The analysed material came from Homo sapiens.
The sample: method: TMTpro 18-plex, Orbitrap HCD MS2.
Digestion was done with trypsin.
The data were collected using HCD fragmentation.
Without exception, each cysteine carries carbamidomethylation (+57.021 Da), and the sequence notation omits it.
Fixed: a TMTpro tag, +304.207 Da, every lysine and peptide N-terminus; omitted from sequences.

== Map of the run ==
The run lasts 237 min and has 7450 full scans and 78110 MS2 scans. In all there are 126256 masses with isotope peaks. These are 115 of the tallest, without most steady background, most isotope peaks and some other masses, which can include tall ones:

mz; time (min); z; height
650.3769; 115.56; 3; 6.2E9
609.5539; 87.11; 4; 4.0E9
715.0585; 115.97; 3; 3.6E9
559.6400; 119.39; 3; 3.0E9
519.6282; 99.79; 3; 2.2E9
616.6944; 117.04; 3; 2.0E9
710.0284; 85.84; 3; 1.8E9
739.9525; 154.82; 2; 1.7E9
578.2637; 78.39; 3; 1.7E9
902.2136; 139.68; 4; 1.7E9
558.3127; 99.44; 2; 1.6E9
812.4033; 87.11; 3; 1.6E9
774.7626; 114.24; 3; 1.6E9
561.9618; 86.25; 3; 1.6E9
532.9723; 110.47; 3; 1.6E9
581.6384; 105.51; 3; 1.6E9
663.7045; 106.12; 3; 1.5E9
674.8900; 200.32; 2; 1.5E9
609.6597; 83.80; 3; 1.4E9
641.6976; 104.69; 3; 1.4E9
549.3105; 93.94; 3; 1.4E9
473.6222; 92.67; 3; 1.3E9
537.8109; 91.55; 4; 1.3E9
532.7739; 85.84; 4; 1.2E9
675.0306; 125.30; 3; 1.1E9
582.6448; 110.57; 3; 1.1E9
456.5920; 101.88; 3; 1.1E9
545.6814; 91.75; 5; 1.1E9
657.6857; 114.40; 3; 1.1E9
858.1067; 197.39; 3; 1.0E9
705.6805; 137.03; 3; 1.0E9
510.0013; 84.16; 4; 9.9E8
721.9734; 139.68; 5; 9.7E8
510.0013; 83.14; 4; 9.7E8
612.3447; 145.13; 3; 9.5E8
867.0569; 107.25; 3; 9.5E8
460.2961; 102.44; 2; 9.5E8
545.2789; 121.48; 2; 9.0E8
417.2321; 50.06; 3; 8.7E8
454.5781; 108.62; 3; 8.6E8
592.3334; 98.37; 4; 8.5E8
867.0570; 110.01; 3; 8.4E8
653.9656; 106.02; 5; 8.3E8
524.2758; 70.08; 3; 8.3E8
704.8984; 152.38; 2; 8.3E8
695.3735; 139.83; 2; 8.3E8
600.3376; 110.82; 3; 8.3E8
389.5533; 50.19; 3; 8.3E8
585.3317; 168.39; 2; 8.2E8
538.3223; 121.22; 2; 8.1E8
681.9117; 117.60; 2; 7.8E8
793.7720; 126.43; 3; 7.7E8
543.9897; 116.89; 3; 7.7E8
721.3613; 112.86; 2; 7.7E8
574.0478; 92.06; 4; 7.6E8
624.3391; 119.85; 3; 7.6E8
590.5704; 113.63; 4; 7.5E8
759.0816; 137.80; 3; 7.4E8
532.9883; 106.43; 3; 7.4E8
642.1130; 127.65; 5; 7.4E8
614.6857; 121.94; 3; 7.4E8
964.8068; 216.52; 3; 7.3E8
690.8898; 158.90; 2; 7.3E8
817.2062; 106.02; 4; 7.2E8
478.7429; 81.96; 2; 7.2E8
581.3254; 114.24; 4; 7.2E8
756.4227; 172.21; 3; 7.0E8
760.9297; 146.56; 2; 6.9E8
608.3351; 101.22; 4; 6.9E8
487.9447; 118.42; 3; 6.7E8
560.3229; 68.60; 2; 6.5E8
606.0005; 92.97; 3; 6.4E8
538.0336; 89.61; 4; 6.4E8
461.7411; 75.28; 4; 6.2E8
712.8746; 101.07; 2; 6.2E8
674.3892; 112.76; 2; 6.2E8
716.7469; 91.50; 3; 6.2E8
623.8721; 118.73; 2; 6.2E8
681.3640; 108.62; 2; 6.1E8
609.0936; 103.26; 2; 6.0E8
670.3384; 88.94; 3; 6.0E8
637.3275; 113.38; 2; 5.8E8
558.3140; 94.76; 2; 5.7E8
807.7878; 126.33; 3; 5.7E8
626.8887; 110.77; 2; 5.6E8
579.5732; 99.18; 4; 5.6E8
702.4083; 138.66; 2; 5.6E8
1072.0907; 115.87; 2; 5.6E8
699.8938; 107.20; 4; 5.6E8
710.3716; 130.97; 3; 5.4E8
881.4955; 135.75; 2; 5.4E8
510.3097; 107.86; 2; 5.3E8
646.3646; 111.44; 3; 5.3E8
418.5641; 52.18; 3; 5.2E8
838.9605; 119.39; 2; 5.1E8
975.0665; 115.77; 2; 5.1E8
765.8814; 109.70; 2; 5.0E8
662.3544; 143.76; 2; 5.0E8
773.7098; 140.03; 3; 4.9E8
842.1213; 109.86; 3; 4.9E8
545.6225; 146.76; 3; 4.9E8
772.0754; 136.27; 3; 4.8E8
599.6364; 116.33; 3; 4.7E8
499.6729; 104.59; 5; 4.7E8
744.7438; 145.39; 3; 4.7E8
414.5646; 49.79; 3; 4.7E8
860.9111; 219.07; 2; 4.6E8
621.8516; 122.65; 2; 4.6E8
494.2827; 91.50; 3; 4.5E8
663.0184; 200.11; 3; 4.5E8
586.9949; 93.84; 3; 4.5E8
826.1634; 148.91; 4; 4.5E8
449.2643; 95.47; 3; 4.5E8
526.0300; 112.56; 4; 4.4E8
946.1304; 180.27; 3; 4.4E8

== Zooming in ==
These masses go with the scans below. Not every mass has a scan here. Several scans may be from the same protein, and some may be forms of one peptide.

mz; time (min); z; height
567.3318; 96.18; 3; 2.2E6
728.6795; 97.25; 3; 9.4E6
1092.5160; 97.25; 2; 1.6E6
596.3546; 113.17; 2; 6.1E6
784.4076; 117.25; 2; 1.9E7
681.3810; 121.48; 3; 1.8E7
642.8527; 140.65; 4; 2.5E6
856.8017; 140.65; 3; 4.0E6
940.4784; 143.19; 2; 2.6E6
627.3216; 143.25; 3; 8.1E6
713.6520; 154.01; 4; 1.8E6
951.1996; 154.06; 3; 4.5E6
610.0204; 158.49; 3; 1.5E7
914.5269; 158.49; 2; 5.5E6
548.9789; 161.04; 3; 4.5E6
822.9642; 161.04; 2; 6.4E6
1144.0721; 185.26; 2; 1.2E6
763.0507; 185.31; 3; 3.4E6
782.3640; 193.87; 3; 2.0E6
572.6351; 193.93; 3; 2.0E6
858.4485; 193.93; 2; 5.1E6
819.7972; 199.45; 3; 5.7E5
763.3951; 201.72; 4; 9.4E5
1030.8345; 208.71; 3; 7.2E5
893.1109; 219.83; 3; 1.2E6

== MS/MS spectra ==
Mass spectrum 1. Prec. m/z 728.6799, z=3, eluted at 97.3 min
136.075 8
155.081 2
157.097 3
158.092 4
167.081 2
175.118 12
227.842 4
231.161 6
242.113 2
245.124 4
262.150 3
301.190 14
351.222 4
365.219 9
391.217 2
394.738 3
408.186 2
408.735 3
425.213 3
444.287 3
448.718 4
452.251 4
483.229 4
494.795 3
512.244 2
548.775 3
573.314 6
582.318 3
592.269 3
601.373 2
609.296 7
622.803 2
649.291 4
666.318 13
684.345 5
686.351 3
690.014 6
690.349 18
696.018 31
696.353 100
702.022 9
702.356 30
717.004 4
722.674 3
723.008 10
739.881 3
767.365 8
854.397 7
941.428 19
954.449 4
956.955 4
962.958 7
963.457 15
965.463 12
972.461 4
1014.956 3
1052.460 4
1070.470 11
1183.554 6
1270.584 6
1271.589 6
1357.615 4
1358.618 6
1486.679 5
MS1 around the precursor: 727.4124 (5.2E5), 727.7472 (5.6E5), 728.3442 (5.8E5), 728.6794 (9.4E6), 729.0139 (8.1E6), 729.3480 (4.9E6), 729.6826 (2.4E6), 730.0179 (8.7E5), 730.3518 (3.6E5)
Top hit: RAS[+79.9663]QSSLESSTGPSYSR (firm, 99%)
Source protein: Regulating synaptic membrane exocytosis protein 2 (RIMS2, Q9UQ26)
Explained peaks:
| m/z | ion |
|---|---|
| 136.08 | immonium Y |
| 155.08 | internal-GP |
| 158.09 | y1-NH3 |
| 175.12 | y1 |
| 231.16 | b1 2+ |
| 242.11 | internal-GPS |
| 245.12 | y2-NH3 |
| 262.15 | y2 |
| 301.19 | b3-H3PO4 2+ |
| 365.22 | b4-H3PO4 2+ |
| 408.19 | y3-NH3 |
| 408.74 | b5-H3PO4 2+ |
| 425.21 | y3 |
| 448.72 | b5-H2O 2+ |
| 452.25 | b6-H3PO4 2+ |
| 512.24 | y4 |
| 548.78 | b7-H2O 2+ |
| 573.31 | b8-H3PO4 2+ |
| 592.27 | y5-NH3 |
| 601.37 | b3-H3PO4 |
| 609.30 | y5 |
| 649.29 | y6-NH3 |
| 666.32 | y6 |
| 696.02 | precursor-H3PO4 3+ |
| 722.67 | precursor-H2O 3+ |
| 723.01 | precursor-NH3 3+ |
| 767.37 | y7 |
| 854.40 | y8 |
| 941.43 | y9 |
| 1052.46 | y10-H2O |
| 1070.47 | y10 |
| 1183.55 | y11 |
| 1270.58 | y12 |
| 1271.59 | y12 iso1 |
| 1357.62 | y13 |
| 1358.62 | y13 iso1 |

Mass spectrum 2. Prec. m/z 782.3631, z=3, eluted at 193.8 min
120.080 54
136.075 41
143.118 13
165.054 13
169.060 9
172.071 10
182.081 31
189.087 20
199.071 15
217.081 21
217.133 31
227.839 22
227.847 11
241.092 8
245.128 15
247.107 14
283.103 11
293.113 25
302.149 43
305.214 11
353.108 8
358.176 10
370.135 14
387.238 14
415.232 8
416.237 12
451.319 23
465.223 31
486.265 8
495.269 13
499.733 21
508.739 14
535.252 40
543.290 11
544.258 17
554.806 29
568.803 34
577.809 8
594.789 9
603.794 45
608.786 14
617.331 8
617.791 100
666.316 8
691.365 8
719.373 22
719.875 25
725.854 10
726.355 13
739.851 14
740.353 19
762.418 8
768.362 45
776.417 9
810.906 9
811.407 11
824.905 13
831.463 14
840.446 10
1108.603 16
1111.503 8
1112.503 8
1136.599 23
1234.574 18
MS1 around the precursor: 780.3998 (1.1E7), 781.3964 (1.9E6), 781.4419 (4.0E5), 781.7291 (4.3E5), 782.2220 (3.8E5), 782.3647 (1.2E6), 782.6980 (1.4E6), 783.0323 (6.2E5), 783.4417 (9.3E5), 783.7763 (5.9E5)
Top hit: SRS[+79.9663]VDSAFPFGLQGNSEY (tentative, 50%) or S[+79.9663]RSVDSAFPFGLQGNSEY (tentative, 45%)
The peaks do not settle the modification site.
Source protein: Cingulin-like protein 1 (CGNL1, Q0VF96)
Explained peaks for the leading candidate:
| m/z | ion |
|---|---|
| 120.08 | immonium F |
| 136.08 | immonium Y |
| 172.07 | internal-GN |
| 182.08 | y1 |
| 189.09 | internal-SE-CO |
| 199.07 | internal-SE-H2O |
| 217.08 | internal-SE |
| 217.13 | internal-FP-CO |
| 245.13 | internal-FP |
| 293.11 | y2-H2O |
| 302.15 | internal-PFG |
| 305.21 | cleaved tag |
| 358.18 | b3 2+ |
| 415.23 | internal-PFGL |
| 416.24 | b5-H3PO4 2+ |
| 465.22 | b5 2+ |
| 495.27 | b7-H3PO4 2+ |
| 499.73 | b6-H2O 2+ |
| 508.74 | b6 2+ |
| 535.25 | b7-H2O 2+ |
| 543.29 | internal-PFGLQ |
| 544.26 | b7 2+ |
| 568.80 | b8-H3PO4 2+ |
| 608.79 | b8-H2O 2+ |
| 617.33 | b9-H3PO4 2+ |
| 617.79 | b8 2+ |
| 666.32 | b9 2+ |
| 719.37 | b11-H3PO4 2+ |
| 719.88 | b11-H3PO4 2+ iso1 |
| 739.85 | b10 2+ |
| 740.35 | b10 2+ iso1 |
| 768.36 | b11 2+ |
| 824.91 | b12 2+ |
| 831.46 | b5-H3PO4 |
| 1111.50 | y10 |
| 1112.50 | y10 iso1 |
| 1136.60 | b8-H3PO4 |
| 1234.57 | b8 |

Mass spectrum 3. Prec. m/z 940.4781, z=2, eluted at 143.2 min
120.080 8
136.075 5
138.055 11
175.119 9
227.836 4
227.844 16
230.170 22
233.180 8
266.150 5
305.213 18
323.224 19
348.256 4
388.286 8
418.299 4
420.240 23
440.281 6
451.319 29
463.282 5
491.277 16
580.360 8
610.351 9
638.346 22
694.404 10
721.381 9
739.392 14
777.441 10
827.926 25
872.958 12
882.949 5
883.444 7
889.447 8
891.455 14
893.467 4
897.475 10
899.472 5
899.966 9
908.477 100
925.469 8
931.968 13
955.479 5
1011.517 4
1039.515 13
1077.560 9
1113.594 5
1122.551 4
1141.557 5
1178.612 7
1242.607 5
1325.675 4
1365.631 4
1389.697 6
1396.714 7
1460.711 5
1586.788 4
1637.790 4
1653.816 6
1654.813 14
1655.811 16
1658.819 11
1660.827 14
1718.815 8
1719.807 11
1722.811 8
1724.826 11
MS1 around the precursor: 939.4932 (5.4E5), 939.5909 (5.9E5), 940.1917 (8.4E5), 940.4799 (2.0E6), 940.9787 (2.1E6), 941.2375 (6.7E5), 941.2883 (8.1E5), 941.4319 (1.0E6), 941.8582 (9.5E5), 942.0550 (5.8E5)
Top hit: DAFTWNM[+15.9949]NEK (firm, 99%)
Source protein: SWI/SNF-related matrix-associated actin-dependent regulator of chromatin subfamily B member 1 (SMARCB1, Q12824)
Explained peaks:
| m/z | ion |
|---|---|
| 120.08 | immonium F |
| 305.21 | cleaved tag |
| 420.24 | b1 |
| 451.32 | y1 |
| 463.28 | a2 |
| 491.28 | b2 |
| 580.36 | y2 |
| 610.35 | a3 |
| 638.35 | b3 |
| 694.40 | y3 |
| 721.38 | b4-H2O |
| 739.39 | b4 |
| 777.44 | y4-CH4SO |
| 897.48 | a5 |
| 908.48 | precursor-CH4SO 2+ |
| 925.47 | b5 |
| 931.97 | precursor-NH3 2+ |
| 955.48 | y5 |
| 1011.52 | a6 |
| 1039.52 | b6 |
| 1077.56 | y6-CH4SO |
| 1122.55 | b7-CH4SO |
| 1141.56 | y6 |
| 1178.61 | y7-CH4SO |
| 1242.61 | y7 |
| 1325.68 | y8-CH4SO |
| 1365.63 | b9-CH4SO |
| 1396.71 | y9-CH4SO |
| 1460.71 | y9 |

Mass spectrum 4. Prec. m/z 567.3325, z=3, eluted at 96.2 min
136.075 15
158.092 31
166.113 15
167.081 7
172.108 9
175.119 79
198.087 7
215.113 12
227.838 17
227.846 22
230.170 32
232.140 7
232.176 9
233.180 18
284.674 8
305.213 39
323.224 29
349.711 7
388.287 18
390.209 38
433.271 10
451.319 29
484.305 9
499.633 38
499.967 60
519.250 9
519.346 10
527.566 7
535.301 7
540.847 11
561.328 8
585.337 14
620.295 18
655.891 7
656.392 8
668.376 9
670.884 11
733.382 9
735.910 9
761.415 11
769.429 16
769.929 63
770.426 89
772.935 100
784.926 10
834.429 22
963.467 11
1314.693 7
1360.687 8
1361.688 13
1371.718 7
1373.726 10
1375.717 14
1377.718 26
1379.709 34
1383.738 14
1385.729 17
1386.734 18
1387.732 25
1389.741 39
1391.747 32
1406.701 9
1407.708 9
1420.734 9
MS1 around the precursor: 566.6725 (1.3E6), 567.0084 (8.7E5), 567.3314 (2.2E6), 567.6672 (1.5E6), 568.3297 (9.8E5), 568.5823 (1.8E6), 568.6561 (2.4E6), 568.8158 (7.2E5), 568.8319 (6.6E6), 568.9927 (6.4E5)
Top hit: KETITESAGR (firm, 99%)
Source protein: Calcium load-activated calcium channel (TMCO1, Q9UM00)
Explained peaks:
| m/z | ion |
|---|---|
| 158.09 | y1-NH3 |
| 175.12 | y1 |
| 215.11 | y2-NH3 |
| 232.14 | y2 |
| 305.21 | cleaved tag |
| 390.21 | y4 |
| 484.31 | b3 2+ |
| 519.25 | y5 |
| 540.85 | b4 2+ |
| 561.33 | precursor-H2O 3+ |
| 620.30 | y6 |
| 655.89 | b6 2+ |
| 656.39 | b6 2+ iso1 |
| 733.38 | y7 |
| 834.43 | y8 |
| 963.47 | y9 |

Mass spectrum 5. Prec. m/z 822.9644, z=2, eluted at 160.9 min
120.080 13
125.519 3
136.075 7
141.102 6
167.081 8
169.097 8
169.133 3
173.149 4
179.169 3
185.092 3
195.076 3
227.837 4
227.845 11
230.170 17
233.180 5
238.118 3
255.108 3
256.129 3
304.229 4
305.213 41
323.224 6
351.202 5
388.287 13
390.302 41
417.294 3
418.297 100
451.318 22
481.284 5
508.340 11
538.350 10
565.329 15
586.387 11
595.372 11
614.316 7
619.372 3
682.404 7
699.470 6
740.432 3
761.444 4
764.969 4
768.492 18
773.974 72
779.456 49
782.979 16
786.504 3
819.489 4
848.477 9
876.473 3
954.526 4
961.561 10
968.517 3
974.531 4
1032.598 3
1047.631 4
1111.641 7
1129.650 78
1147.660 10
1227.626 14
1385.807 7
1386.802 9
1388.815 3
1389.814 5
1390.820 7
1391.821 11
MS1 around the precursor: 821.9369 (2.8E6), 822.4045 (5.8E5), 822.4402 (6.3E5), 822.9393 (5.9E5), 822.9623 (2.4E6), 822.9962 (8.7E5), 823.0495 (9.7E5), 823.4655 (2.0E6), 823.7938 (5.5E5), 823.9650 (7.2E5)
Top hit: IPALS[+79.9663]PSSGK (firm, 99%)
Source protein: Sickle tail protein homolog (KIAA1217, Q5T5P2)
Explained peaks:
| m/z | ion |
|---|---|
| 141.10 | internal-PA-CO |
| 167.08 | internal-PS-H2O |
| 169.10 | internal-PA |
| 185.09 | internal-PS |
| 305.21 | cleaved tag |
| 390.30 | a1 |
| 418.30 | b1 |
| 451.32 | y1 |
| 481.28 | y7-H3PO4 2+ |
| 508.34 | y2 |
| 565.33 | y9-H3PO4 2+ |
| 586.39 | b3 |
| 595.37 | y3 |
| 614.32 | y9 2+ |
| 682.40 | y4 |
| 699.47 | b4 |
| 761.44 | y5-H2O |
| 768.49 | b5-H3PO4 |
| 773.97 | precursor-H3PO4 2+ |
| 779.46 | y5 |
| 961.56 | y7-H3PO4 |
| 1032.60 | y8-H3PO4 |
| 1129.65 | y9-H3PO4 |
| 1227.63 | y9 |

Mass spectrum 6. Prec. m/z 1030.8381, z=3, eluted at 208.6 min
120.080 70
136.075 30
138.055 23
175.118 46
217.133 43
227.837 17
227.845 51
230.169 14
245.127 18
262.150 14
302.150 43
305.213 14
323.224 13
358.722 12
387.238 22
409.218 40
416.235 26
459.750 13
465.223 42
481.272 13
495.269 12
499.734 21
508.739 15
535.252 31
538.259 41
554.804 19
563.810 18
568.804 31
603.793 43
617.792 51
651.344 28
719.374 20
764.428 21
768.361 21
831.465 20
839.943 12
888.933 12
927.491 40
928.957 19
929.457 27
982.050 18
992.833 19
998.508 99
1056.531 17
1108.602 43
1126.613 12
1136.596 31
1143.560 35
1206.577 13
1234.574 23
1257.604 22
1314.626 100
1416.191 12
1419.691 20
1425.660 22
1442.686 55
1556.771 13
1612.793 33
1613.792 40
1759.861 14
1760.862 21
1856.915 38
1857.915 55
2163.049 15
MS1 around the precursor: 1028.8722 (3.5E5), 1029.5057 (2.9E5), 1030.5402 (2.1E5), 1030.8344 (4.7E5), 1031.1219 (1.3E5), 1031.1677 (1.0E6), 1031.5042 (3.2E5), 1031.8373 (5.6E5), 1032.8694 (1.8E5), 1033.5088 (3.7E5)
Top hit: S[+79.9663]RSVDSAFPFGLQGNSEYLIEFSR (tentative, 50%) or SRS[+79.9663]VDSAFPFGLQGNSEYLIEFSR (tentative, 45%)
The peaks do not settle the modification site.
Source protein: Cingulin-like protein 1 (CGNL1, Q0VF96)
Explained peaks for the leading candidate:
| m/z | ion |
|---|---|
| 120.08 | immonium F |
| 136.08 | immonium Y |
| 175.12 | y1 |
| 217.13 | internal-FP-CO |
| 245.13 | internal-FP |
| 262.15 | y2 |
| 302.15 | internal-PFG |
| 305.21 | cleaved tag |
| 358.72 | b4-H3PO4 2+ |
| 409.22 | y3 |
| 416.24 | b5-H3PO4 2+ |
| 459.75 | b6-H3PO4 2+ |
| 465.22 | b5 2+ |
| 495.27 | b7-H3PO4 2+ |
| 499.73 | b6-H2O 2+ |
| 508.74 | b6 2+ |
| 535.25 | b7-H2O 2+ |
| 538.26 | y4 |
| 568.80 | b8-H3PO4 2+ |
| 617.79 | b8 2+ |
| 651.34 | y5 |
| 719.37 | b11-H3PO4 2+ |
| 764.43 | y6 |
| 768.36 | b11 2+ |
| 831.47 | b5-H3PO4 |
| 839.94 | b13-H3PO4 2+ |
| 888.93 | b13 2+ |
| 927.49 | y7 |
| 928.96 | y16 2+ |
| 929.46 | y16 2+ iso1 |
| 1056.53 | y8 |
| 1136.60 | b8-H3PO4 |
| 1143.56 | y9 |
| 1206.58 | a8 |
| 1234.57 | b8 |
| 1257.60 | y10 |
| 1314.63 | y11 |
| 1425.66 | y12-NH3 |
| 1442.69 | y12 |
| 1612.79 | y14 |
| 1613.79 | y14 iso1 |
| 1759.86 | y15 |
| 1760.86 | y15 iso1 |
| 1856.92 | y16 |
| 1857.92 | y16 iso1 |

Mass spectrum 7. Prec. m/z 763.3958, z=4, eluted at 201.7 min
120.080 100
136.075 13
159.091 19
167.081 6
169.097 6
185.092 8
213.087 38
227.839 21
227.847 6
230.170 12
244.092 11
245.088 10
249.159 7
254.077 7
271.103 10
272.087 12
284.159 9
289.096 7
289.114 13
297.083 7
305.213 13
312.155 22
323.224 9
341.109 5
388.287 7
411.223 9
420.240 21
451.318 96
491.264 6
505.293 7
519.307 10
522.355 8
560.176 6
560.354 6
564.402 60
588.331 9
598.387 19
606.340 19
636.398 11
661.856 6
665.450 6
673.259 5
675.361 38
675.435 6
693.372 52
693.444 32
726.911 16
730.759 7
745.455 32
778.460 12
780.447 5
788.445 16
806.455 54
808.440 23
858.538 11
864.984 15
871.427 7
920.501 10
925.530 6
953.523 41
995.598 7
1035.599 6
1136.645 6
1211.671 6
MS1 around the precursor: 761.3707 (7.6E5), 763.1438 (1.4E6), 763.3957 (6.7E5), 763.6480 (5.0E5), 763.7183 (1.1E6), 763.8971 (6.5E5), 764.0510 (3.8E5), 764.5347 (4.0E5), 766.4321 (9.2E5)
Top hit: DVSSLFPDVVNCM[+15.9949]QTDNLELK via the M+2 peak (good, 95%)
Source protein: AP-2 complex subunit beta (AP2B1, P63010)
Explained peaks:
| m/z | ion |
|---|---|
| 120.08 | immonium F |
| 185.09 | internal-PD-CO |
| 213.09 | internal-PD |
| 305.21 | cleaved tag |
| 312.16 | internal-PDV |
| 411.22 | internal-PDVV |
| 420.24 | b1 |
| 451.32 | y1 |
| 519.31 | b2 |
| 564.40 | y2 |
| 588.33 | b3-H2O |
| 606.34 | b3 |
| 675.36 | b4-H2O |
| 675.44 | y3-H2O |
| 693.37 | b4 |
| 693.44 | y3 |
| 778.46 | a5 |
| 788.45 | b5-H2O |
| 806.46 | b5 |
| 925.53 | a6 |
| 953.52 | b6 |
| 1035.60 | y6 |
| 1136.65 | y7 |

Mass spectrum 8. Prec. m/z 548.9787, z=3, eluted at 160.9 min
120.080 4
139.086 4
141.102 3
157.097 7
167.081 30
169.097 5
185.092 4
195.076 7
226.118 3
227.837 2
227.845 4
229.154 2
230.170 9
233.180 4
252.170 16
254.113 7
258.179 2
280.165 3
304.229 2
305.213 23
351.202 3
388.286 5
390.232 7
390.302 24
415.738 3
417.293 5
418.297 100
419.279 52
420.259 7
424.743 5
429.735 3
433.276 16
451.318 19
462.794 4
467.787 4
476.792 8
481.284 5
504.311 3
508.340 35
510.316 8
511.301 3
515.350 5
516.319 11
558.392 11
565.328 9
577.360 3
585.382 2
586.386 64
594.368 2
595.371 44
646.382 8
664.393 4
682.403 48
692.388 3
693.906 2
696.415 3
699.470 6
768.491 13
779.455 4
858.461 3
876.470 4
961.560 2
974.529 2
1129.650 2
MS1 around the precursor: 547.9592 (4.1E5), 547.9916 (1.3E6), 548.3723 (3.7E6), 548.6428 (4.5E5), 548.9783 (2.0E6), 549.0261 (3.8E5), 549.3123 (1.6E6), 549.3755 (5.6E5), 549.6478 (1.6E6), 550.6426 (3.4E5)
Same neutral mass as scan 5, at another charge and at about the same time. The peaks in common include that scan's b1, b3, b4, y1, y2, y3, y4 and y5.
Top hit: IPALS[+79.9663]PSSGK (firm, 99%)
Source protein: Sickle tail protein homolog (KIAA1217, Q5T5P2)
Explained peaks:
| m/z | ion |
|---|---|
| 141.10 | internal-PA-CO |
| 157.10 | internal-PS-CO |
| 167.08 | internal-PS-H2O |
| 169.10 | internal-PA |
| 185.09 | internal-PS |
| 305.21 | cleaved tag |
| 390.23 | y5 2+ |
| 390.30 | a1 |
| 418.30 | b1 |
| 424.74 | y6-H3PO4 2+ |
| 451.32 | y1 |
| 481.28 | y7-H3PO4 2+ |
| 508.34 | y2 |
| 515.35 | b2 |
| 516.32 | precursor-H3PO4 3+ |
| 558.39 | a3 |
| 565.33 | y9-H3PO4 2+ |
| 577.36 | y3-H2O |
| 586.39 | b3 |
| 595.37 | y3 |
| 664.39 | y4-H2O |
| 682.40 | y4 |
| 699.47 | b4 |
| 768.49 | b5-H3PO4 |
| 779.46 | y5 |
| 961.56 | y7-H3PO4 |
| 1129.65 | y9-H3PO4 |

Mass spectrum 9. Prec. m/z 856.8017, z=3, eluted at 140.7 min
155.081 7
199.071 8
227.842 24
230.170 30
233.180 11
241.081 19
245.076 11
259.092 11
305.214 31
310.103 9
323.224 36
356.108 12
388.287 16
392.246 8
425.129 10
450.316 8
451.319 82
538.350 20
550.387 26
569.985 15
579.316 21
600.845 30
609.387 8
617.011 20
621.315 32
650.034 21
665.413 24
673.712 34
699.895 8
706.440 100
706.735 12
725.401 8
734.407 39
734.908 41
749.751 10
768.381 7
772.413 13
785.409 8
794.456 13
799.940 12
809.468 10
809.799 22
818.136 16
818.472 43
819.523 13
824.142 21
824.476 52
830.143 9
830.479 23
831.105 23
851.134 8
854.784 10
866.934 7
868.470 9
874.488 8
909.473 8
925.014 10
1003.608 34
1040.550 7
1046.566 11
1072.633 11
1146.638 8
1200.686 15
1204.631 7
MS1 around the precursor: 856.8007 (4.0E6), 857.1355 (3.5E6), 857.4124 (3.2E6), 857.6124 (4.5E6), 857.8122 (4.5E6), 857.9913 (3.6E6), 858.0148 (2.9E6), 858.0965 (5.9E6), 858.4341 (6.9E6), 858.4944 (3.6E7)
Top hit: SGGDFKPTS[+79.9663]PSLPASK (firm, 98%)
Source protein: Sickle tail protein homolog (KIAA1217, Q5T5P2)
Explained peaks:
| m/z | ion |
|---|---|
| 305.21 | cleaved tag |
| 392.25 | b1 |
| 451.32 | y1 |
| 538.35 | y2 |
| 600.85 | b6 2+ |
| 609.39 | y3 |
| 621.32 | b4 |
| 699.90 | b8 2+ |
| 706.44 | y4 |
| 734.41 | b9-H3PO4 2+ |
| 734.91 | b9-H3PO4 2+ iso1 |
| 768.38 | b5 |
| 819.52 | y5 |
| 824.14 | precursor-H3PO4 3+ |
| 824.48 | precursor-H3PO4 3+ iso1 |
| 1003.61 | y7 |
| 1072.63 | y8-H3PO4 |
| 1200.69 | b6 |

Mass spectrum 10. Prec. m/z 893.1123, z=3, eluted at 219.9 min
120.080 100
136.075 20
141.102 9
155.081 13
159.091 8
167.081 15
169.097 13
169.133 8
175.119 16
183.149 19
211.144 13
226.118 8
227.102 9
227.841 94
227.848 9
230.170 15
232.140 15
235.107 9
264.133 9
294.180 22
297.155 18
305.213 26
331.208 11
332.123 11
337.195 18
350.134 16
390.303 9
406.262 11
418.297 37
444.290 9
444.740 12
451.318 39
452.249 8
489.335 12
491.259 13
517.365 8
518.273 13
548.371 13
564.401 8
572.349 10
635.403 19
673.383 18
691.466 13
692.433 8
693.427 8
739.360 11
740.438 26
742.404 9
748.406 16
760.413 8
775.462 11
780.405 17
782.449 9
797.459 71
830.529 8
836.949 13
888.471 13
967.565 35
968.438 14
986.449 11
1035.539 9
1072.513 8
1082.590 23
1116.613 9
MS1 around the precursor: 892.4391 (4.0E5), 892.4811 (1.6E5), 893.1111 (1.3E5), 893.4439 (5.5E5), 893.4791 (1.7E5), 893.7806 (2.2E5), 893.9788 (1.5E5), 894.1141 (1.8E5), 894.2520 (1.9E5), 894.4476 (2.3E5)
Top hit: LAS[+79.9663]DSQFSDFLDGLGPAQLVGR (good, 95%)
Source protein: Regulating synaptic membrane exocytosis protein 2 (RIMS2, Q9UQ26)
Explained peaks:
| m/z | ion |
|---|---|
| 120.08 | immonium F |
| 141.10 | internal-PA-CO |
| 155.08 | internal-GP |
| 169.10 | internal-PA |
| 175.12 | y1 |
| 226.12 | internal-GPA |
| 232.14 | y2 |
| 235.11 | internal-FS |
| 297.16 | internal-PAQ |
| 305.21 | cleaved tag |
| 331.21 | y3 |
| 332.12 | internal-FSD-H2O |
| 350.13 | internal-FSD |
| 390.30 | a1 |
| 418.30 | b1 |
| 444.29 | y4 |
| 489.34 | b2 |
| 572.35 | y5 |
| 673.38 | b4-H3PO4 |
| 740.44 | y7 |
| 760.41 | b5-H3PO4 |
| 797.46 | y8 |
| 888.47 | b6-H3PO4 |
| 967.57 | y10 |
| 968.44 | b6-H2O |
| 986.45 | b6 |
| 1035.54 | b7-H3PO4 |
| 1082.59 | y11 |

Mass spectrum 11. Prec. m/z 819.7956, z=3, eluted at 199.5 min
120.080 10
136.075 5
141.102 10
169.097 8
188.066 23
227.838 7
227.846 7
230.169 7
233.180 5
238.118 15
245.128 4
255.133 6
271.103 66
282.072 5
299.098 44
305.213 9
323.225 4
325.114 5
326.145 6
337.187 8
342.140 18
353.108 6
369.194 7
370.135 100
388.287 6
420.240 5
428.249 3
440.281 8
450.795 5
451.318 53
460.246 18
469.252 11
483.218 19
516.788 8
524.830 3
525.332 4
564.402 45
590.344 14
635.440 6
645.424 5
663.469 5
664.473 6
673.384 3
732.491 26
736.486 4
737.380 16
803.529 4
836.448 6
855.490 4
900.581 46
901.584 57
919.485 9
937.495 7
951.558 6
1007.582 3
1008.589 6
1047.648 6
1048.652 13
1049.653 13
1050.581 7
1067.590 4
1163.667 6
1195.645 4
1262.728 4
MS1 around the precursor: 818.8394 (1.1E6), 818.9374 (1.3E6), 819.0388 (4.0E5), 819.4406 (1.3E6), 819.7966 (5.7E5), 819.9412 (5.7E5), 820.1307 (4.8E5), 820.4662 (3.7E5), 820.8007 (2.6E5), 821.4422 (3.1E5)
Top hit: DLGM[+15.9949]VTILVQDTDTALK (firm, 99%)
Source protein: Bifunctional epoxide hydrolase 2 (EPHX2, P34913)
Explained peaks:
| m/z | ion |
|---|---|
| 305.21 | cleaved tag |
| 420.24 | b1 |
| 451.32 | y1 |
| 564.40 | y2 |
| 590.34 | b3 |
| 635.44 | y3 |
| 673.38 | b4-CH4SO |
| 736.49 | y4 |
| 737.38 | b4 |
| 836.45 | b5 |
| 919.49 | b6-H2O |
| 937.50 | b6 |
| 1050.58 | b7 |
| 1067.59 | y7 |
| 1163.67 | b8 |
| 1195.65 | y8 |
| 1262.73 | b9 |

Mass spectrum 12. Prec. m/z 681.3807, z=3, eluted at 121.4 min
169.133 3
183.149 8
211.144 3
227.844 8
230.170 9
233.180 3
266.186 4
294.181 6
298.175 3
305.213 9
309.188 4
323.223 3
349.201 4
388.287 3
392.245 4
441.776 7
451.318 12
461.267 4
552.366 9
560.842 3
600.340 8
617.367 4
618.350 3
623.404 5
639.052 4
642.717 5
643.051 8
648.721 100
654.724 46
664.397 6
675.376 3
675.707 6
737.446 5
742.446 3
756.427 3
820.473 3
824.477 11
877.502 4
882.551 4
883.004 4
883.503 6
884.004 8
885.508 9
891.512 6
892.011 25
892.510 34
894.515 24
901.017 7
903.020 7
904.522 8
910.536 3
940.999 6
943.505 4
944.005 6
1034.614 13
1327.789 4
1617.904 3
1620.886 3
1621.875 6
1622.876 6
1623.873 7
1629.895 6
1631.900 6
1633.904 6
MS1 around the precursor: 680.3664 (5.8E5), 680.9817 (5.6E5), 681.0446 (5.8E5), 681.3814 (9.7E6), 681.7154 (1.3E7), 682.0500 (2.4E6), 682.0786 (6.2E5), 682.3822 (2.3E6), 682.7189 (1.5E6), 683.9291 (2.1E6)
Top hit: SS[+79.9663]RPPVPISNATK (good, 95%)
Source protein: Calmodulin-regulated spectrin-associated protein 1 (CAMSAP1, Q5T5Y3)
Explained peaks:
| m/z | ion |
|---|---|
| 294.18 | internal-PPV |
| 298.18 | internal-PIS |
| 305.21 | cleaved tag |
| 309.19 | b3-H3PO4 2+ |
| 392.25 | b1 |
| 451.32 | y1 |
| 461.27 | b2-H3PO4 |
| 552.37 | y2 |
| 560.84 | b8-H3PO4 2+ |
| 617.37 | b3-H3PO4 |
| 623.40 | y3 |
| 648.72 | precursor-H3PO4 3+ |
| 664.40 | y10 2+ |
| 675.38 | precursor-H2O 3+ |
| 675.71 | precursor-NH3 3+ |
| 737.45 | y4 |
| 742.45 | y11 2+ |
| 824.48 | y5 |
| 910.54 | b6-H3PO4 |
| 1034.61 | y7 |
| 1327.79 | y10 |

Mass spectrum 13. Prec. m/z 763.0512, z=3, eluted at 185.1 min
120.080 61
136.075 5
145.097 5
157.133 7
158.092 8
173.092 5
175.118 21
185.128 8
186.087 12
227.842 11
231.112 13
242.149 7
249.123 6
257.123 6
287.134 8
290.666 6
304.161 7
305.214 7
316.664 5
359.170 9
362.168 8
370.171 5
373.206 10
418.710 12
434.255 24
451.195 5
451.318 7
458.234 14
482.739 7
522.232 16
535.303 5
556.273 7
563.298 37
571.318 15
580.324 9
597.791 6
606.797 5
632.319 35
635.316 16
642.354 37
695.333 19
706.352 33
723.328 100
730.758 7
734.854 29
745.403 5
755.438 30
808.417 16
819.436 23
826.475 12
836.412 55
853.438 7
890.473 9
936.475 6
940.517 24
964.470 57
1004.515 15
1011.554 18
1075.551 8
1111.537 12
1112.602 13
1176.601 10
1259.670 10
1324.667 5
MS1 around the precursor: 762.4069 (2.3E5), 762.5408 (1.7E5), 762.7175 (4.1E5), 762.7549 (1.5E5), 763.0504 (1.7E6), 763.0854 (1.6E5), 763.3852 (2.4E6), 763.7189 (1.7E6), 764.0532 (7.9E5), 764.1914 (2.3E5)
Top hit: EECLQFTANALALAM[+15.9949]ER (firm, 99%)
Source protein: Proteasome subunit beta type-6 (PSMB6, P28072)
Explained peaks:
| m/z | ion |
|---|---|
| 120.08 | immonium F |
| 145.10 | internal-TA-CO |
| 157.13 | internal-AL-CO |
| 158.09 | y1-NH3 |
| 173.09 | internal-TA |
| 175.12 | y1 |
| 185.13 | internal-AL |
| 186.09 | internal-AN |
| 231.11 | internal-FT-H2O |
| 242.15 | internal-LQ |
| 249.12 | internal-FT |
| 257.12 | internal-ANA |
| 287.13 | y2-NH3 |
| 304.16 | y2 |
| 305.21 | cleaved tag |
| 434.26 | b1 |
| 451.20 | y3 |
| 458.23 | y4-CH4SO |
| 522.23 | y4 |
| 535.30 | a2 |
| 563.30 | b2 |
| 571.32 | y5-CH4SO |
| 635.32 | y5 |
| 642.35 | y6-CH4SO |
| 695.33 | a3 |
| 706.35 | y6 |
| 723.33 | b3 |
| 755.44 | y7-CH4SO |
| 808.42 | a4 |
| 819.44 | y7 |
| 826.48 | y8-CH4SO |
| 836.41 | b4 |
| 890.47 | y8 |
| 936.48 | a5 |
| 940.52 | y9-CH4SO |
| 964.47 | b5 |
| 1004.52 | y9 |
| 1011.55 | y10-CH4SO |
| 1075.55 | y10 |
| 1111.54 | b6 |
| 1112.60 | y11-CH4SO |
| 1176.60 | y11 |
| 1259.67 | y12-CH4SO |

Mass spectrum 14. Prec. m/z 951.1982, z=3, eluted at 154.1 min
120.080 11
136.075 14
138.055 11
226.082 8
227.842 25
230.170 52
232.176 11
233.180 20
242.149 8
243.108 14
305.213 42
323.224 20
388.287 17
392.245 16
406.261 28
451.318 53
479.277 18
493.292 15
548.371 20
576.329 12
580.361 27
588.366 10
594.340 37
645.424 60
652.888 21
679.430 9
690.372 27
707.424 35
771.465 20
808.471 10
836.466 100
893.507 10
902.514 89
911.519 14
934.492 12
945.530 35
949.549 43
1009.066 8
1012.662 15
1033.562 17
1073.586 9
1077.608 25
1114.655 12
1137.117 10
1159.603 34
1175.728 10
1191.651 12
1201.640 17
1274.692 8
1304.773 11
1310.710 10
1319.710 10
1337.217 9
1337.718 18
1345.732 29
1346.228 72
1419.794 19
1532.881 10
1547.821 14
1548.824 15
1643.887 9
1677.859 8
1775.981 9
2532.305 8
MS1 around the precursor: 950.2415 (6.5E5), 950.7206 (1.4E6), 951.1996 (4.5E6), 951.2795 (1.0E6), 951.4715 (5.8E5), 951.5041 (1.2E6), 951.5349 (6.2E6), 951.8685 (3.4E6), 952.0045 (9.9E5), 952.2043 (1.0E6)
Top hit: TSTLELQNQLDEYKEK (firm, 99%)
Source protein: Cingulin-like protein 1 (CGNL1, Q0VF96)
Explained peaks:
| m/z | ion |
|---|---|
| 136.08 | immonium Y |
| 242.15 | internal-LQ |
| 243.11 | internal-QN |
| 305.21 | cleaved tag |
| 406.26 | b1 |
| 451.32 | y1 |
| 493.29 | b2 |
| 576.33 | b3-H2O |
| 580.36 | y2 |
| 588.37 | y4 2+ |
| 594.34 | b3 |
| 652.89 | y5 2+ |
| 679.43 | a4 |
| 707.42 | b4 |
| 808.47 | a5 |
| 836.47 | b5 |
| 945.53 | precursor-NH3 3+ |
| 949.55 | b6 |
| 1012.66 | y3 |
| 1077.61 | b7 |
| 1175.73 | y4 |
| 1191.65 | b8 |
| 1304.77 | y5 |
| 1319.71 | b9 |
| 1419.79 | y6 |
| 1532.88 | y7 |
| 1547.82 | b11 |
| 1548.82 | b11 iso1 |

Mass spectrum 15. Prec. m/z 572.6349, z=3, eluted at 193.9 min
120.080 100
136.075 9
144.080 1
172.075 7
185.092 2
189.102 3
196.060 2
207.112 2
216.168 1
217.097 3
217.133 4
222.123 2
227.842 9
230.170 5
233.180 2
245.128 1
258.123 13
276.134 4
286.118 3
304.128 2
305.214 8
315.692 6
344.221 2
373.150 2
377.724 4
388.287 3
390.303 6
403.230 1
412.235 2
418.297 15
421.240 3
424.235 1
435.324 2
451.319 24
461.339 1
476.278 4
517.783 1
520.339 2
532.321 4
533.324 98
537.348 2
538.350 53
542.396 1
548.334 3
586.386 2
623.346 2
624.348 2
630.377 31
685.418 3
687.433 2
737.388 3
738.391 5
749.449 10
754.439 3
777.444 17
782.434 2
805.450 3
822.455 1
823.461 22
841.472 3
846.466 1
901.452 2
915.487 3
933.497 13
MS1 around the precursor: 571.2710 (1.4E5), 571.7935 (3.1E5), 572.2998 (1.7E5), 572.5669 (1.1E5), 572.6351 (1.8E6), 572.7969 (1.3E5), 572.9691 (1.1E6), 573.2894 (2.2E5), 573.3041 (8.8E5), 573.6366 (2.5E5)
Top hit: LDPFSS[+79.9663]FSK (good, 90%) or LDPFS[+79.9663]SFSK (speculative, 10%)
The peaks do not settle the modification site.
Source protein: Protein CASP (CUX1, Q13948)
Explained peaks for the leading candidate:
| m/z | ion |
|---|---|
| 120.08 | immonium F |
| 217.13 | internal-PF-CO |
| 245.13 | internal-PF |
| 305.21 | cleaved tag |
| 377.72 | y4-H3PO4 2+ |
| 390.30 | a1 |
| 418.30 | b1 |
| 421.24 | y5-H3PO4 2+ |
| 451.32 | y1 |
| 520.34 | y2-H2O |
| 533.32 | b2 |
| 538.35 | y2 |
| 630.38 | b3 |
| 685.42 | y3 |
| 749.45 | a4 |
| 754.44 | y4-H3PO4 |
| 777.44 | b4 |
| 841.47 | y5-H3PO4 |
| 846.47 | b5-H2O |
| 933.50 | b6-H3PO4 |

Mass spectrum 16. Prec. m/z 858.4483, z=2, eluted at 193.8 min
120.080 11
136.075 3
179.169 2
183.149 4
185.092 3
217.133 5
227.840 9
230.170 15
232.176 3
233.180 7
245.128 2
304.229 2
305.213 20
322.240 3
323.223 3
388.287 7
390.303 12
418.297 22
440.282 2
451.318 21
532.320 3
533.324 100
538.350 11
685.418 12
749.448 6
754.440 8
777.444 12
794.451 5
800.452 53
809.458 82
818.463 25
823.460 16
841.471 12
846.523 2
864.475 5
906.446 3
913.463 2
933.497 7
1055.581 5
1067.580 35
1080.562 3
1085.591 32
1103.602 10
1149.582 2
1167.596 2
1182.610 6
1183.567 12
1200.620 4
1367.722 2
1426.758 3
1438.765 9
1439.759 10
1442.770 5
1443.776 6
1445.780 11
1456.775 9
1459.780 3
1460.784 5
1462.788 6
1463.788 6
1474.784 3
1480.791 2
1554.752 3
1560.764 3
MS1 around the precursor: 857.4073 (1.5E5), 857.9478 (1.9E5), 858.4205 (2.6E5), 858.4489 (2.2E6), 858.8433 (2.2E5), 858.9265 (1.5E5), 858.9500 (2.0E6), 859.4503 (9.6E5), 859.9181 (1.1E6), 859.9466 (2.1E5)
The same neutral mass as scan 15, at another charge and at about the same time. Recurring here: scan 15's b1, b2, b4, y1, y2 and y3.
Top hit: LDPFSS[+79.9663]FSK (firm, 99%)
Source protein: Protein CASP (CUX1, Q13948)
Explained peaks:
| m/z | ion |
|---|---|
| 120.08 | immonium F |
| 217.13 | internal-PF-CO |
| 245.13 | internal-PF |
| 305.21 | cleaved tag |
| 390.30 | a1 |
| 418.30 | b1 |
| 451.32 | y1 |
| 533.32 | b2 |
| 538.35 | y2 |
| 685.42 | y3 |
| 749.45 | a4 |
| 754.44 | y4-H3PO4 |
| 777.44 | b4 |
| 809.46 | precursor-H3PO4 2+ |
| 841.47 | y5-H3PO4 |
| 864.48 | b5 |
| 933.50 | b6-H3PO4 |
| 1080.56 | b7-H3PO4 |
| 1085.59 | y7-H3PO4 |
| 1167.60 | b8-H3PO4 |
| 1183.57 | y7 |
| 1200.62 | y8-H3PO4 |

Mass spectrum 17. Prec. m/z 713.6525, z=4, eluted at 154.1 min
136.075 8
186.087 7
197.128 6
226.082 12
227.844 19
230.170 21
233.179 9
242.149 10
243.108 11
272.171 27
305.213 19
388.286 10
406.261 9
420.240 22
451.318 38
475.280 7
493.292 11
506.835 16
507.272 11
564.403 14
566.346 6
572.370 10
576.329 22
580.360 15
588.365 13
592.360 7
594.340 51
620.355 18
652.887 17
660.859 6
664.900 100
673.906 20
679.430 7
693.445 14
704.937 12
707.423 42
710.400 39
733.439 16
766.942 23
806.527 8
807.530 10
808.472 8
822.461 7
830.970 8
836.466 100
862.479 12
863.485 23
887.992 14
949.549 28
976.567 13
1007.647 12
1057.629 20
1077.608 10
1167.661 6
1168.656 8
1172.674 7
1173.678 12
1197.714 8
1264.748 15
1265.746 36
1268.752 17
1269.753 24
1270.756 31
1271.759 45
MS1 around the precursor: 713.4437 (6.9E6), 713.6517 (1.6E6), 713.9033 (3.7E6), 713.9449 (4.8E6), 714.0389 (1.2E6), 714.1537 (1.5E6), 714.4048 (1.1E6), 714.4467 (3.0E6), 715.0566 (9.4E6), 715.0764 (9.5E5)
The same neutral mass as scan 14, at another charge and at about the same time. Shared peaks include scan 14's b4, b5, b6, b7, y1, y2, y4 2+ and y5 2+.
Top hit: TSTLELQNQLDEYKEK (firm, 99%)
Source protein: Cingulin-like protein 1 (CGNL1, Q0VF96)
Explained peaks:
| m/z | ion |
|---|---|
| 136.08 | immonium Y |
| 242.15 | internal-LQ |
| 243.11 | internal-QN |
| 305.21 | cleaved tag |
| 406.26 | b1 |
| 451.32 | y1 |
| 475.28 | b2-H2O |
| 493.29 | b2 |
| 506.84 | y3 2+ |
| 566.35 | a3 |
| 576.33 | b3-H2O |
| 580.36 | y2 |
| 588.37 | y4 2+ |
| 594.34 | b3 |
| 652.89 | y5 2+ |
| 679.43 | a4 |
| 707.42 | b4 |
| 710.40 | y6 2+ |
| 766.94 | y7 2+ |
| 808.47 | a5 |
| 822.46 | y8-NH3 2+ |
| 830.97 | y8 2+ |
| 836.47 | b5 |
| 887.99 | y9 2+ |
| 949.55 | b6 |
| 1077.61 | b7 |
Another precursor seems to contribute: DSLIELK (2+), giving b2 507.27, y2 564.40, b3 620.36, y3 693.45, b4 733.44, y4 806.53, b5 862.48

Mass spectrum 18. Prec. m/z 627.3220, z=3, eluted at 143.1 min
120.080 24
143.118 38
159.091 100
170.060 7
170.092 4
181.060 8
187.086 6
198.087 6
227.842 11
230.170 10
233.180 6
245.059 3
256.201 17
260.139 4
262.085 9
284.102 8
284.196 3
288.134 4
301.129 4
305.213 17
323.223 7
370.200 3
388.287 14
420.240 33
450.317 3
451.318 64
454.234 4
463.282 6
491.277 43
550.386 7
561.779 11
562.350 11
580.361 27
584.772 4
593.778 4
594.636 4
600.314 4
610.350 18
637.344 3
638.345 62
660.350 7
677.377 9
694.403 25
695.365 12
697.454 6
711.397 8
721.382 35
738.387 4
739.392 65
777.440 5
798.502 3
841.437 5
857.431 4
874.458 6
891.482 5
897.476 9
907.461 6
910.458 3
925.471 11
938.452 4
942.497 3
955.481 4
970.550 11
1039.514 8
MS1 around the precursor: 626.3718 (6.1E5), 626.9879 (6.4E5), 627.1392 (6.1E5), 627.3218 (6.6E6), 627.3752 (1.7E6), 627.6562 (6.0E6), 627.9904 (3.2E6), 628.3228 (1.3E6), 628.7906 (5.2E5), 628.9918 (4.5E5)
The same neutral mass as scan 3, at another charge and at about the same time. Shared peaks include that scan's b3, b4, b5, b6, y1, y2, y3 and y5.
Top hit: DAFTWNM[+15.9949]NEK (firm, 99%)
Source protein: SWI/SNF-related matrix-associated actin-dependent regulator of chromatin subfamily B member 1 (SMARCB1, Q12824)
Explained peaks:
| m/z | ion |
|---|---|
| 120.08 | immonium F |
| 159.09 | immonium W |
| 260.14 | internal-TW-CO |
| 262.09 | internal-NM[+15.9949] |
| 288.13 | internal-TW |
| 301.13 | internal-WN |
| 305.21 | cleaved tag |
| 420.24 | b1 |
| 451.32 | y1 |
| 463.28 | a2 |
| 491.28 | b2 |
| 562.35 | y2-H2O |
| 580.36 | y2 |
| 610.35 | a3 |
| 638.35 | b3 |
| 677.38 | y3-NH3 |
| 694.40 | y3 |
| 711.40 | a4 |
| 721.38 | b4-H2O |
| 739.39 | b4 |
| 777.44 | y4-CH4SO |
| 841.44 | y4 |
| 891.48 | y5-CH4SO |
| 897.48 | a5 |
| 907.46 | b5-H2O |
| 925.47 | b5 |
| 938.45 | y5-NH3 |
| 955.48 | y5 |
| 1039.51 | b6 |

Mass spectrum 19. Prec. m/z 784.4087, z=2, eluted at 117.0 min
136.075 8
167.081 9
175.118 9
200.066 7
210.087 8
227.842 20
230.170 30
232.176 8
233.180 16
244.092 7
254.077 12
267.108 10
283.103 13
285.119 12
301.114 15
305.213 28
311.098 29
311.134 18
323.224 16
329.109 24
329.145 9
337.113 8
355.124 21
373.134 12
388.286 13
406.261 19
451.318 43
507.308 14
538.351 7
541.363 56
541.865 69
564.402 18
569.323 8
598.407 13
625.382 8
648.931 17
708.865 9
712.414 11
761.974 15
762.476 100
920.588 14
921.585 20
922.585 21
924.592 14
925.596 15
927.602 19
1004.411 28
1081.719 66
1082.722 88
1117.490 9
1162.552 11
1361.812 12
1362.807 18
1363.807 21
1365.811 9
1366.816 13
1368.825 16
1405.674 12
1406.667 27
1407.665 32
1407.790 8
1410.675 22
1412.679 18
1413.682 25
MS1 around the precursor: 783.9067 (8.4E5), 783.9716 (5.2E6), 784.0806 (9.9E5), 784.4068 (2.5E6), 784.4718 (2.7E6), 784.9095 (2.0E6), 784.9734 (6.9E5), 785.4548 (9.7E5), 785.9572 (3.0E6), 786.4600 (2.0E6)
Top hit: TYCCDLK (good, 90%)
Source protein: Mitochondrial carrier homolog 2 (MTCH2, Q9Y6C9)
Explained peaks:
| m/z | ion |
|---|---|
| 136.08 | immonium Y |
| 305.21 | cleaved tag |
| 406.26 | b1 |
| 451.32 | y1 |
| 564.40 | y2 |
| 569.32 | b2 |
| 1004.41 | b5 |
| 1117.49 | b6 |
| 1162.55 | y6 |

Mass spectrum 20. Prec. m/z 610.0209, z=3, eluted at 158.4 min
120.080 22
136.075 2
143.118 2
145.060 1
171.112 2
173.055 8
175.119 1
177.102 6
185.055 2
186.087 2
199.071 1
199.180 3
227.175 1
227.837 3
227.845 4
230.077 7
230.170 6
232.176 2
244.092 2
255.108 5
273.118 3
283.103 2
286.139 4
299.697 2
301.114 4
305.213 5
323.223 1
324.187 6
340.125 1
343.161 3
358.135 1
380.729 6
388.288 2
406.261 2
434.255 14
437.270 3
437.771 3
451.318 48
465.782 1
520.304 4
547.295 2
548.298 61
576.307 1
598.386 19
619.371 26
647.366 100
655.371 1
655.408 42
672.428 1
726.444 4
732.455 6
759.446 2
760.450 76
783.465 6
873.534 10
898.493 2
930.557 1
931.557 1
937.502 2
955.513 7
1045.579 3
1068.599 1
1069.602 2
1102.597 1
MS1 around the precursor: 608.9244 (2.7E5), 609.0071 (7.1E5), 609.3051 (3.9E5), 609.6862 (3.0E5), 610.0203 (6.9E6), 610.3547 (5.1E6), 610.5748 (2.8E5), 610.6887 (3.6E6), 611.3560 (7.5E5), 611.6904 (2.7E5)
Top hit: ENVLIGDGAGFK (firm, 99%)
Source protein: Medium-chain specific acyl-CoA dehydrogenase, mitochondrial (ACADM, P11310)
Explained peaks:
| m/z | ion |
|---|---|
| 120.08 | immonium F |
| 143.12 | internal-IG-CO |
| 145.06 | internal-GD-CO |
| 171.11 | internal-IG |
| 173.06 | internal-GD |
| 186.09 | internal-GAG |
| 199.18 | internal-LI-CO |
| 227.18 | internal-LI |
| 230.08 | internal-GDG |
| 244.09 | internal-DGA |
| 286.14 | internal-IGD |
| 299.70 | y2 2+ |
| 301.11 | internal-GDGA |
| 305.21 | cleaved tag |
| 343.16 | internal-IGDG |
| 406.26 | a1 |
| 434.26 | b1 |
| 451.32 | y1 |
| 520.30 | a2 |
| 548.30 | b2 |
| 598.39 | y2 |
| 619.37 | a3 |
| 647.37 | b3 |
| 655.41 | y3 |
| 726.44 | y4 |
| 732.46 | a4 |
| 760.45 | b4 |
| 783.47 | y5 |
| 873.53 | b5 |
| 898.49 | y6 |
| 930.56 | b6 |
| 931.56 | b6 iso1 |
| 937.50 | y7-H2O |
| 955.51 | y7 |
| 1045.58 | b7 |
| 1068.60 | y8 |
| 1069.60 | y8 iso1 |
| 1102.60 | b8 |

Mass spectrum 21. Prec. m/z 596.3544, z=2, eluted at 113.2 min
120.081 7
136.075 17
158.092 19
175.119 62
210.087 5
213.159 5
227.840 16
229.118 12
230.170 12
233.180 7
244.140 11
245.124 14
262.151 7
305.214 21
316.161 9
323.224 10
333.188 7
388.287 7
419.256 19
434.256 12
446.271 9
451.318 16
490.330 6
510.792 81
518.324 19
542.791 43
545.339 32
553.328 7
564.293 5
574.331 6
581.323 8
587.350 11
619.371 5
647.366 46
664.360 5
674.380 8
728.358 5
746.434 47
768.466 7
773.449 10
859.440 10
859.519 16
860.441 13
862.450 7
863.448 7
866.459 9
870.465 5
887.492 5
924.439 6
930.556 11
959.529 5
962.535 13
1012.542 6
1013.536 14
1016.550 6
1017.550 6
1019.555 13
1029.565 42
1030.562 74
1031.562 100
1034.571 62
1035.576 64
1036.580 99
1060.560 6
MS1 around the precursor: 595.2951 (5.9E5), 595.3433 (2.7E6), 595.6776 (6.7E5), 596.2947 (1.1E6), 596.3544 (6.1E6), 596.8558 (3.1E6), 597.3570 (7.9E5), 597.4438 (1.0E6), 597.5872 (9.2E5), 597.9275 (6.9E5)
Top hit: NVEVLASR (firm, 99%)
Source protein: Cingulin-like protein 1 (CGNL1, Q0VF96)
Explained peaks:
| m/z | ion |
|---|---|
| 158.09 | y1-NH3 |
| 175.12 | y1 |
| 244.14 | y2-H2O |
| 245.12 | y2-NH3 |
| 262.15 | y2 |
| 305.21 | cleaved tag |
| 316.16 | y3-NH3 |
| 333.19 | y3 |
| 419.26 | b1 |
| 446.27 | y4 |
| 490.33 | a2 |
| 518.32 | b2 |
| 545.34 | y5 |
| 587.35 | precursor-H2O 2+ |
| 619.37 | a3 |
| 647.37 | b3 |
| 674.38 | y6 |
| 746.43 | b4 |
| 773.45 | y7 |
| 859.52 | b5 |
| 930.56 | b6 |

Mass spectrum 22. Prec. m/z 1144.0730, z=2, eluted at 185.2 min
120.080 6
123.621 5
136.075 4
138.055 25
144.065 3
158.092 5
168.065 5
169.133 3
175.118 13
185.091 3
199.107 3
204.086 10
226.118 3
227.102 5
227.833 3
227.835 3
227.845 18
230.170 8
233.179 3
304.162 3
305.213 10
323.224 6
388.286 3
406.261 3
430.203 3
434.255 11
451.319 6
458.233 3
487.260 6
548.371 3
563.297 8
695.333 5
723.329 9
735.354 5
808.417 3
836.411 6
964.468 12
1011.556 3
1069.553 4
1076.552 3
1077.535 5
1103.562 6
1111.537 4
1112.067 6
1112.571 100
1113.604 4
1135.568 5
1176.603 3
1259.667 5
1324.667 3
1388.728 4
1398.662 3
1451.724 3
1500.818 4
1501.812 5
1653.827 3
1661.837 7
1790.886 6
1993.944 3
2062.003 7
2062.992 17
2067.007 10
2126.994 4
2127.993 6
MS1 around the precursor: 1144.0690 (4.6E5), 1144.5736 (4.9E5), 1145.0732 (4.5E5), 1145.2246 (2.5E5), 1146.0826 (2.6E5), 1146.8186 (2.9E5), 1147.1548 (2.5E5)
Same neutral mass as scan 13, in a different charge state and at about the same time. Recurring here: that scan's b2, b3, b4, b5, b6, y1, y2 and y11.
Top hit: EECLQFTANALALAM[+15.9949]ER (firm, 99%)
Source protein: Proteasome subunit beta type-6 (PSMB6, P28072)
Explained peaks:
| m/z | ion |
|---|---|
| 120.08 | immonium F |
| 158.09 | y1-NH3 |
| 175.12 | y1 |
| 304.16 | y2 |
| 305.21 | cleaved tag |
| 406.26 | a1 |
| 434.26 | b1 |
| 458.23 | y4-CH4SO |
| 563.30 | b2 |
| 695.33 | a3 |
| 723.33 | b3 |
| 808.42 | a4 |
| 836.41 | b4 |
| 964.47 | b5 |
| 1011.56 | y10-CH4SO |
| 1111.54 | b6 |
| 1112.07 | precursor-CH4SO 2+ |
| 1176.60 | y11 |
| 1259.67 | y12-CH4SO |
| 1451.72 | y13 |
| 1500.82 | y14-CH4SO |
| 1501.81 | y14-CH4SO iso1 |

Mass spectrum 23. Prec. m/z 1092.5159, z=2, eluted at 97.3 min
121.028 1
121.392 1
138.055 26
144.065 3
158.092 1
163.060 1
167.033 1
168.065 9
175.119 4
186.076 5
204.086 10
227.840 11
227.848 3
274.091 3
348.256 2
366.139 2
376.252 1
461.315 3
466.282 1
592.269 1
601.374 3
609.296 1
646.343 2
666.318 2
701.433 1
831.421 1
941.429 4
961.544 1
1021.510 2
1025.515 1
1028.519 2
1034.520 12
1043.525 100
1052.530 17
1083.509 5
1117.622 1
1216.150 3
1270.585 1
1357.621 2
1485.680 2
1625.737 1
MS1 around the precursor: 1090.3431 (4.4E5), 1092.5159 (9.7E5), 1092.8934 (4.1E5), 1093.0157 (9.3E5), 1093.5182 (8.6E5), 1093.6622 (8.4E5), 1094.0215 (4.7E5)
The same neutral mass as scan 1, at another charge and at about the same time. The peaks in common include that scan's y1, y5, y6, y9, y12 and y13.
Top hit: RAS[+79.9663]QSSLESSTGPSYSR (firm, 99%)
Source protein: Regulating synaptic membrane exocytosis protein 2 (RIMS2, Q9UQ26)
Explained peaks:
| m/z | ion |
|---|---|
| 158.09 | y1-NH3 |
| 175.12 | y1 |
| 461.32 | b1 |
| 592.27 | y5-NH3 |
| 601.37 | b3-H3PO4 |
| 609.30 | y5 |
| 666.32 | y6 |
| 831.42 | b14-H3PO4 2+ |
| 941.43 | y9 |
| 1043.53 | precursor-H3PO4 2+ |
| 1083.51 | precursor-H2O 2+ |
| 1270.59 | y12 |
| 1357.62 | y13 |
| 1485.68 | y14 |
| 1625.74 | y16-H3PO4 |

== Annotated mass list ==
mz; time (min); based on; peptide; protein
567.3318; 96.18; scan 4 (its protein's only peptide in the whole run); KETITESAGR; TMCO1 (rests on one peptide)
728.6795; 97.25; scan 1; RAS[+79.9663]QSSLESSTGPSYSR; RIMS2
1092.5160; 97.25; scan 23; RAS[+79.9663]QSSLESSTGPSYSR; RIMS2
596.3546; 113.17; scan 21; NVEVLASR; CGNL1
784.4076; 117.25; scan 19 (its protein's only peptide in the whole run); TYCCDLK; MTCH2 (rests on one peptide)
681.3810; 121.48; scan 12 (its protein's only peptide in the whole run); SS[+79.9663]RPPVPISNATK; CAMSAP1 (rests on one peptide)
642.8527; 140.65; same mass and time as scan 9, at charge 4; SGGDFKPTS[+79.9663]PSLPASK; KIAA1217
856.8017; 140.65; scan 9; SGGDFKPTS[+79.9663]PSLPASK; KIAA1217
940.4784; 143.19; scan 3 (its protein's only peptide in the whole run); DAFTWNM[+15.9949]NEK; SMARCB1 (rests on one peptide)
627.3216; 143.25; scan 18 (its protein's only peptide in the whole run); DAFTWNM[+15.9949]NEK; SMARCB1 (rests on one peptide)
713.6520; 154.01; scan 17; TSTLELQNQLDEYKEK; CGNL1
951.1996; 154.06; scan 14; TSTLELQNQLDEYKEK; CGNL1
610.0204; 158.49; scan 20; ENVLIGDGAGFK; ACADM
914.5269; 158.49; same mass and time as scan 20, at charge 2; ENVLIGDGAGFK; ACADM
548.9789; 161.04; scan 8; IPALS[+79.9663]PSSGK; KIAA1217
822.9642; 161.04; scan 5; IPALS[+79.9663]PSSGK; KIAA1217
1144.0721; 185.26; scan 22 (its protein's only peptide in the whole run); EECLQFTANALALAM[+15.9949]ER; PSMB6 (rests on one peptide)
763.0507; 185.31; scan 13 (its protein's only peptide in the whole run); EECLQFTANALALAM[+15.9949]ER; PSMB6 (rests on one peptide)
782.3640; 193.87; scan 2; SRS[+79.9663]VDSAFPFGLQGNSEY (site uncertain); CGNL1
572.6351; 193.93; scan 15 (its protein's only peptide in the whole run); LDPFSS[+79.9663]FSK (site uncertain); CUX1 (rests on one peptide)
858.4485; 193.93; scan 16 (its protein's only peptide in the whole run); LDPFSS[+79.9663]FSK; CUX1 (rests on one peptide)
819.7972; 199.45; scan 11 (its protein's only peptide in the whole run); DLGM[+15.9949]VTILVQDTDTALK; EPHX2 (rests on one peptide)
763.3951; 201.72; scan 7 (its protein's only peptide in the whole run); DVSSLFPDVVNCM[+15.9949]QTDNLELK via the M+2 peak; AP2B1 (rests on one peptide)
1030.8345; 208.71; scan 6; S[+79.9663]RSVDSAFPFGLQGNSEYLIEFSR (site uncertain); CGNL1
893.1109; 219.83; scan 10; LAS[+79.9663]DSQFSDFLDGLGPAQLVGR; RIMS2

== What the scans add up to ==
- Scans 1, 10 and 23: 2 peptides of Regulating synaptic membrane exocytosis protein 2 (RIMS2, Q9UQ26). These scans cover residues 1229-1250 and 1394-1410 of its 1411 residues.
- Scans 2, 6, 14, 17 and 21: 4 peptides of Cingulin-like protein 1 (CGNL1, Q0VF96). These scans cover residues 386-409, 802-809 and 966-981 of its 1302 residues.
- Scans 5, 8 and 9: 2 peptides of Sickle tail protein homolog (KIAA1217, Q5T5P2). These scans cover residues 1786-1811 of its 1943 residues.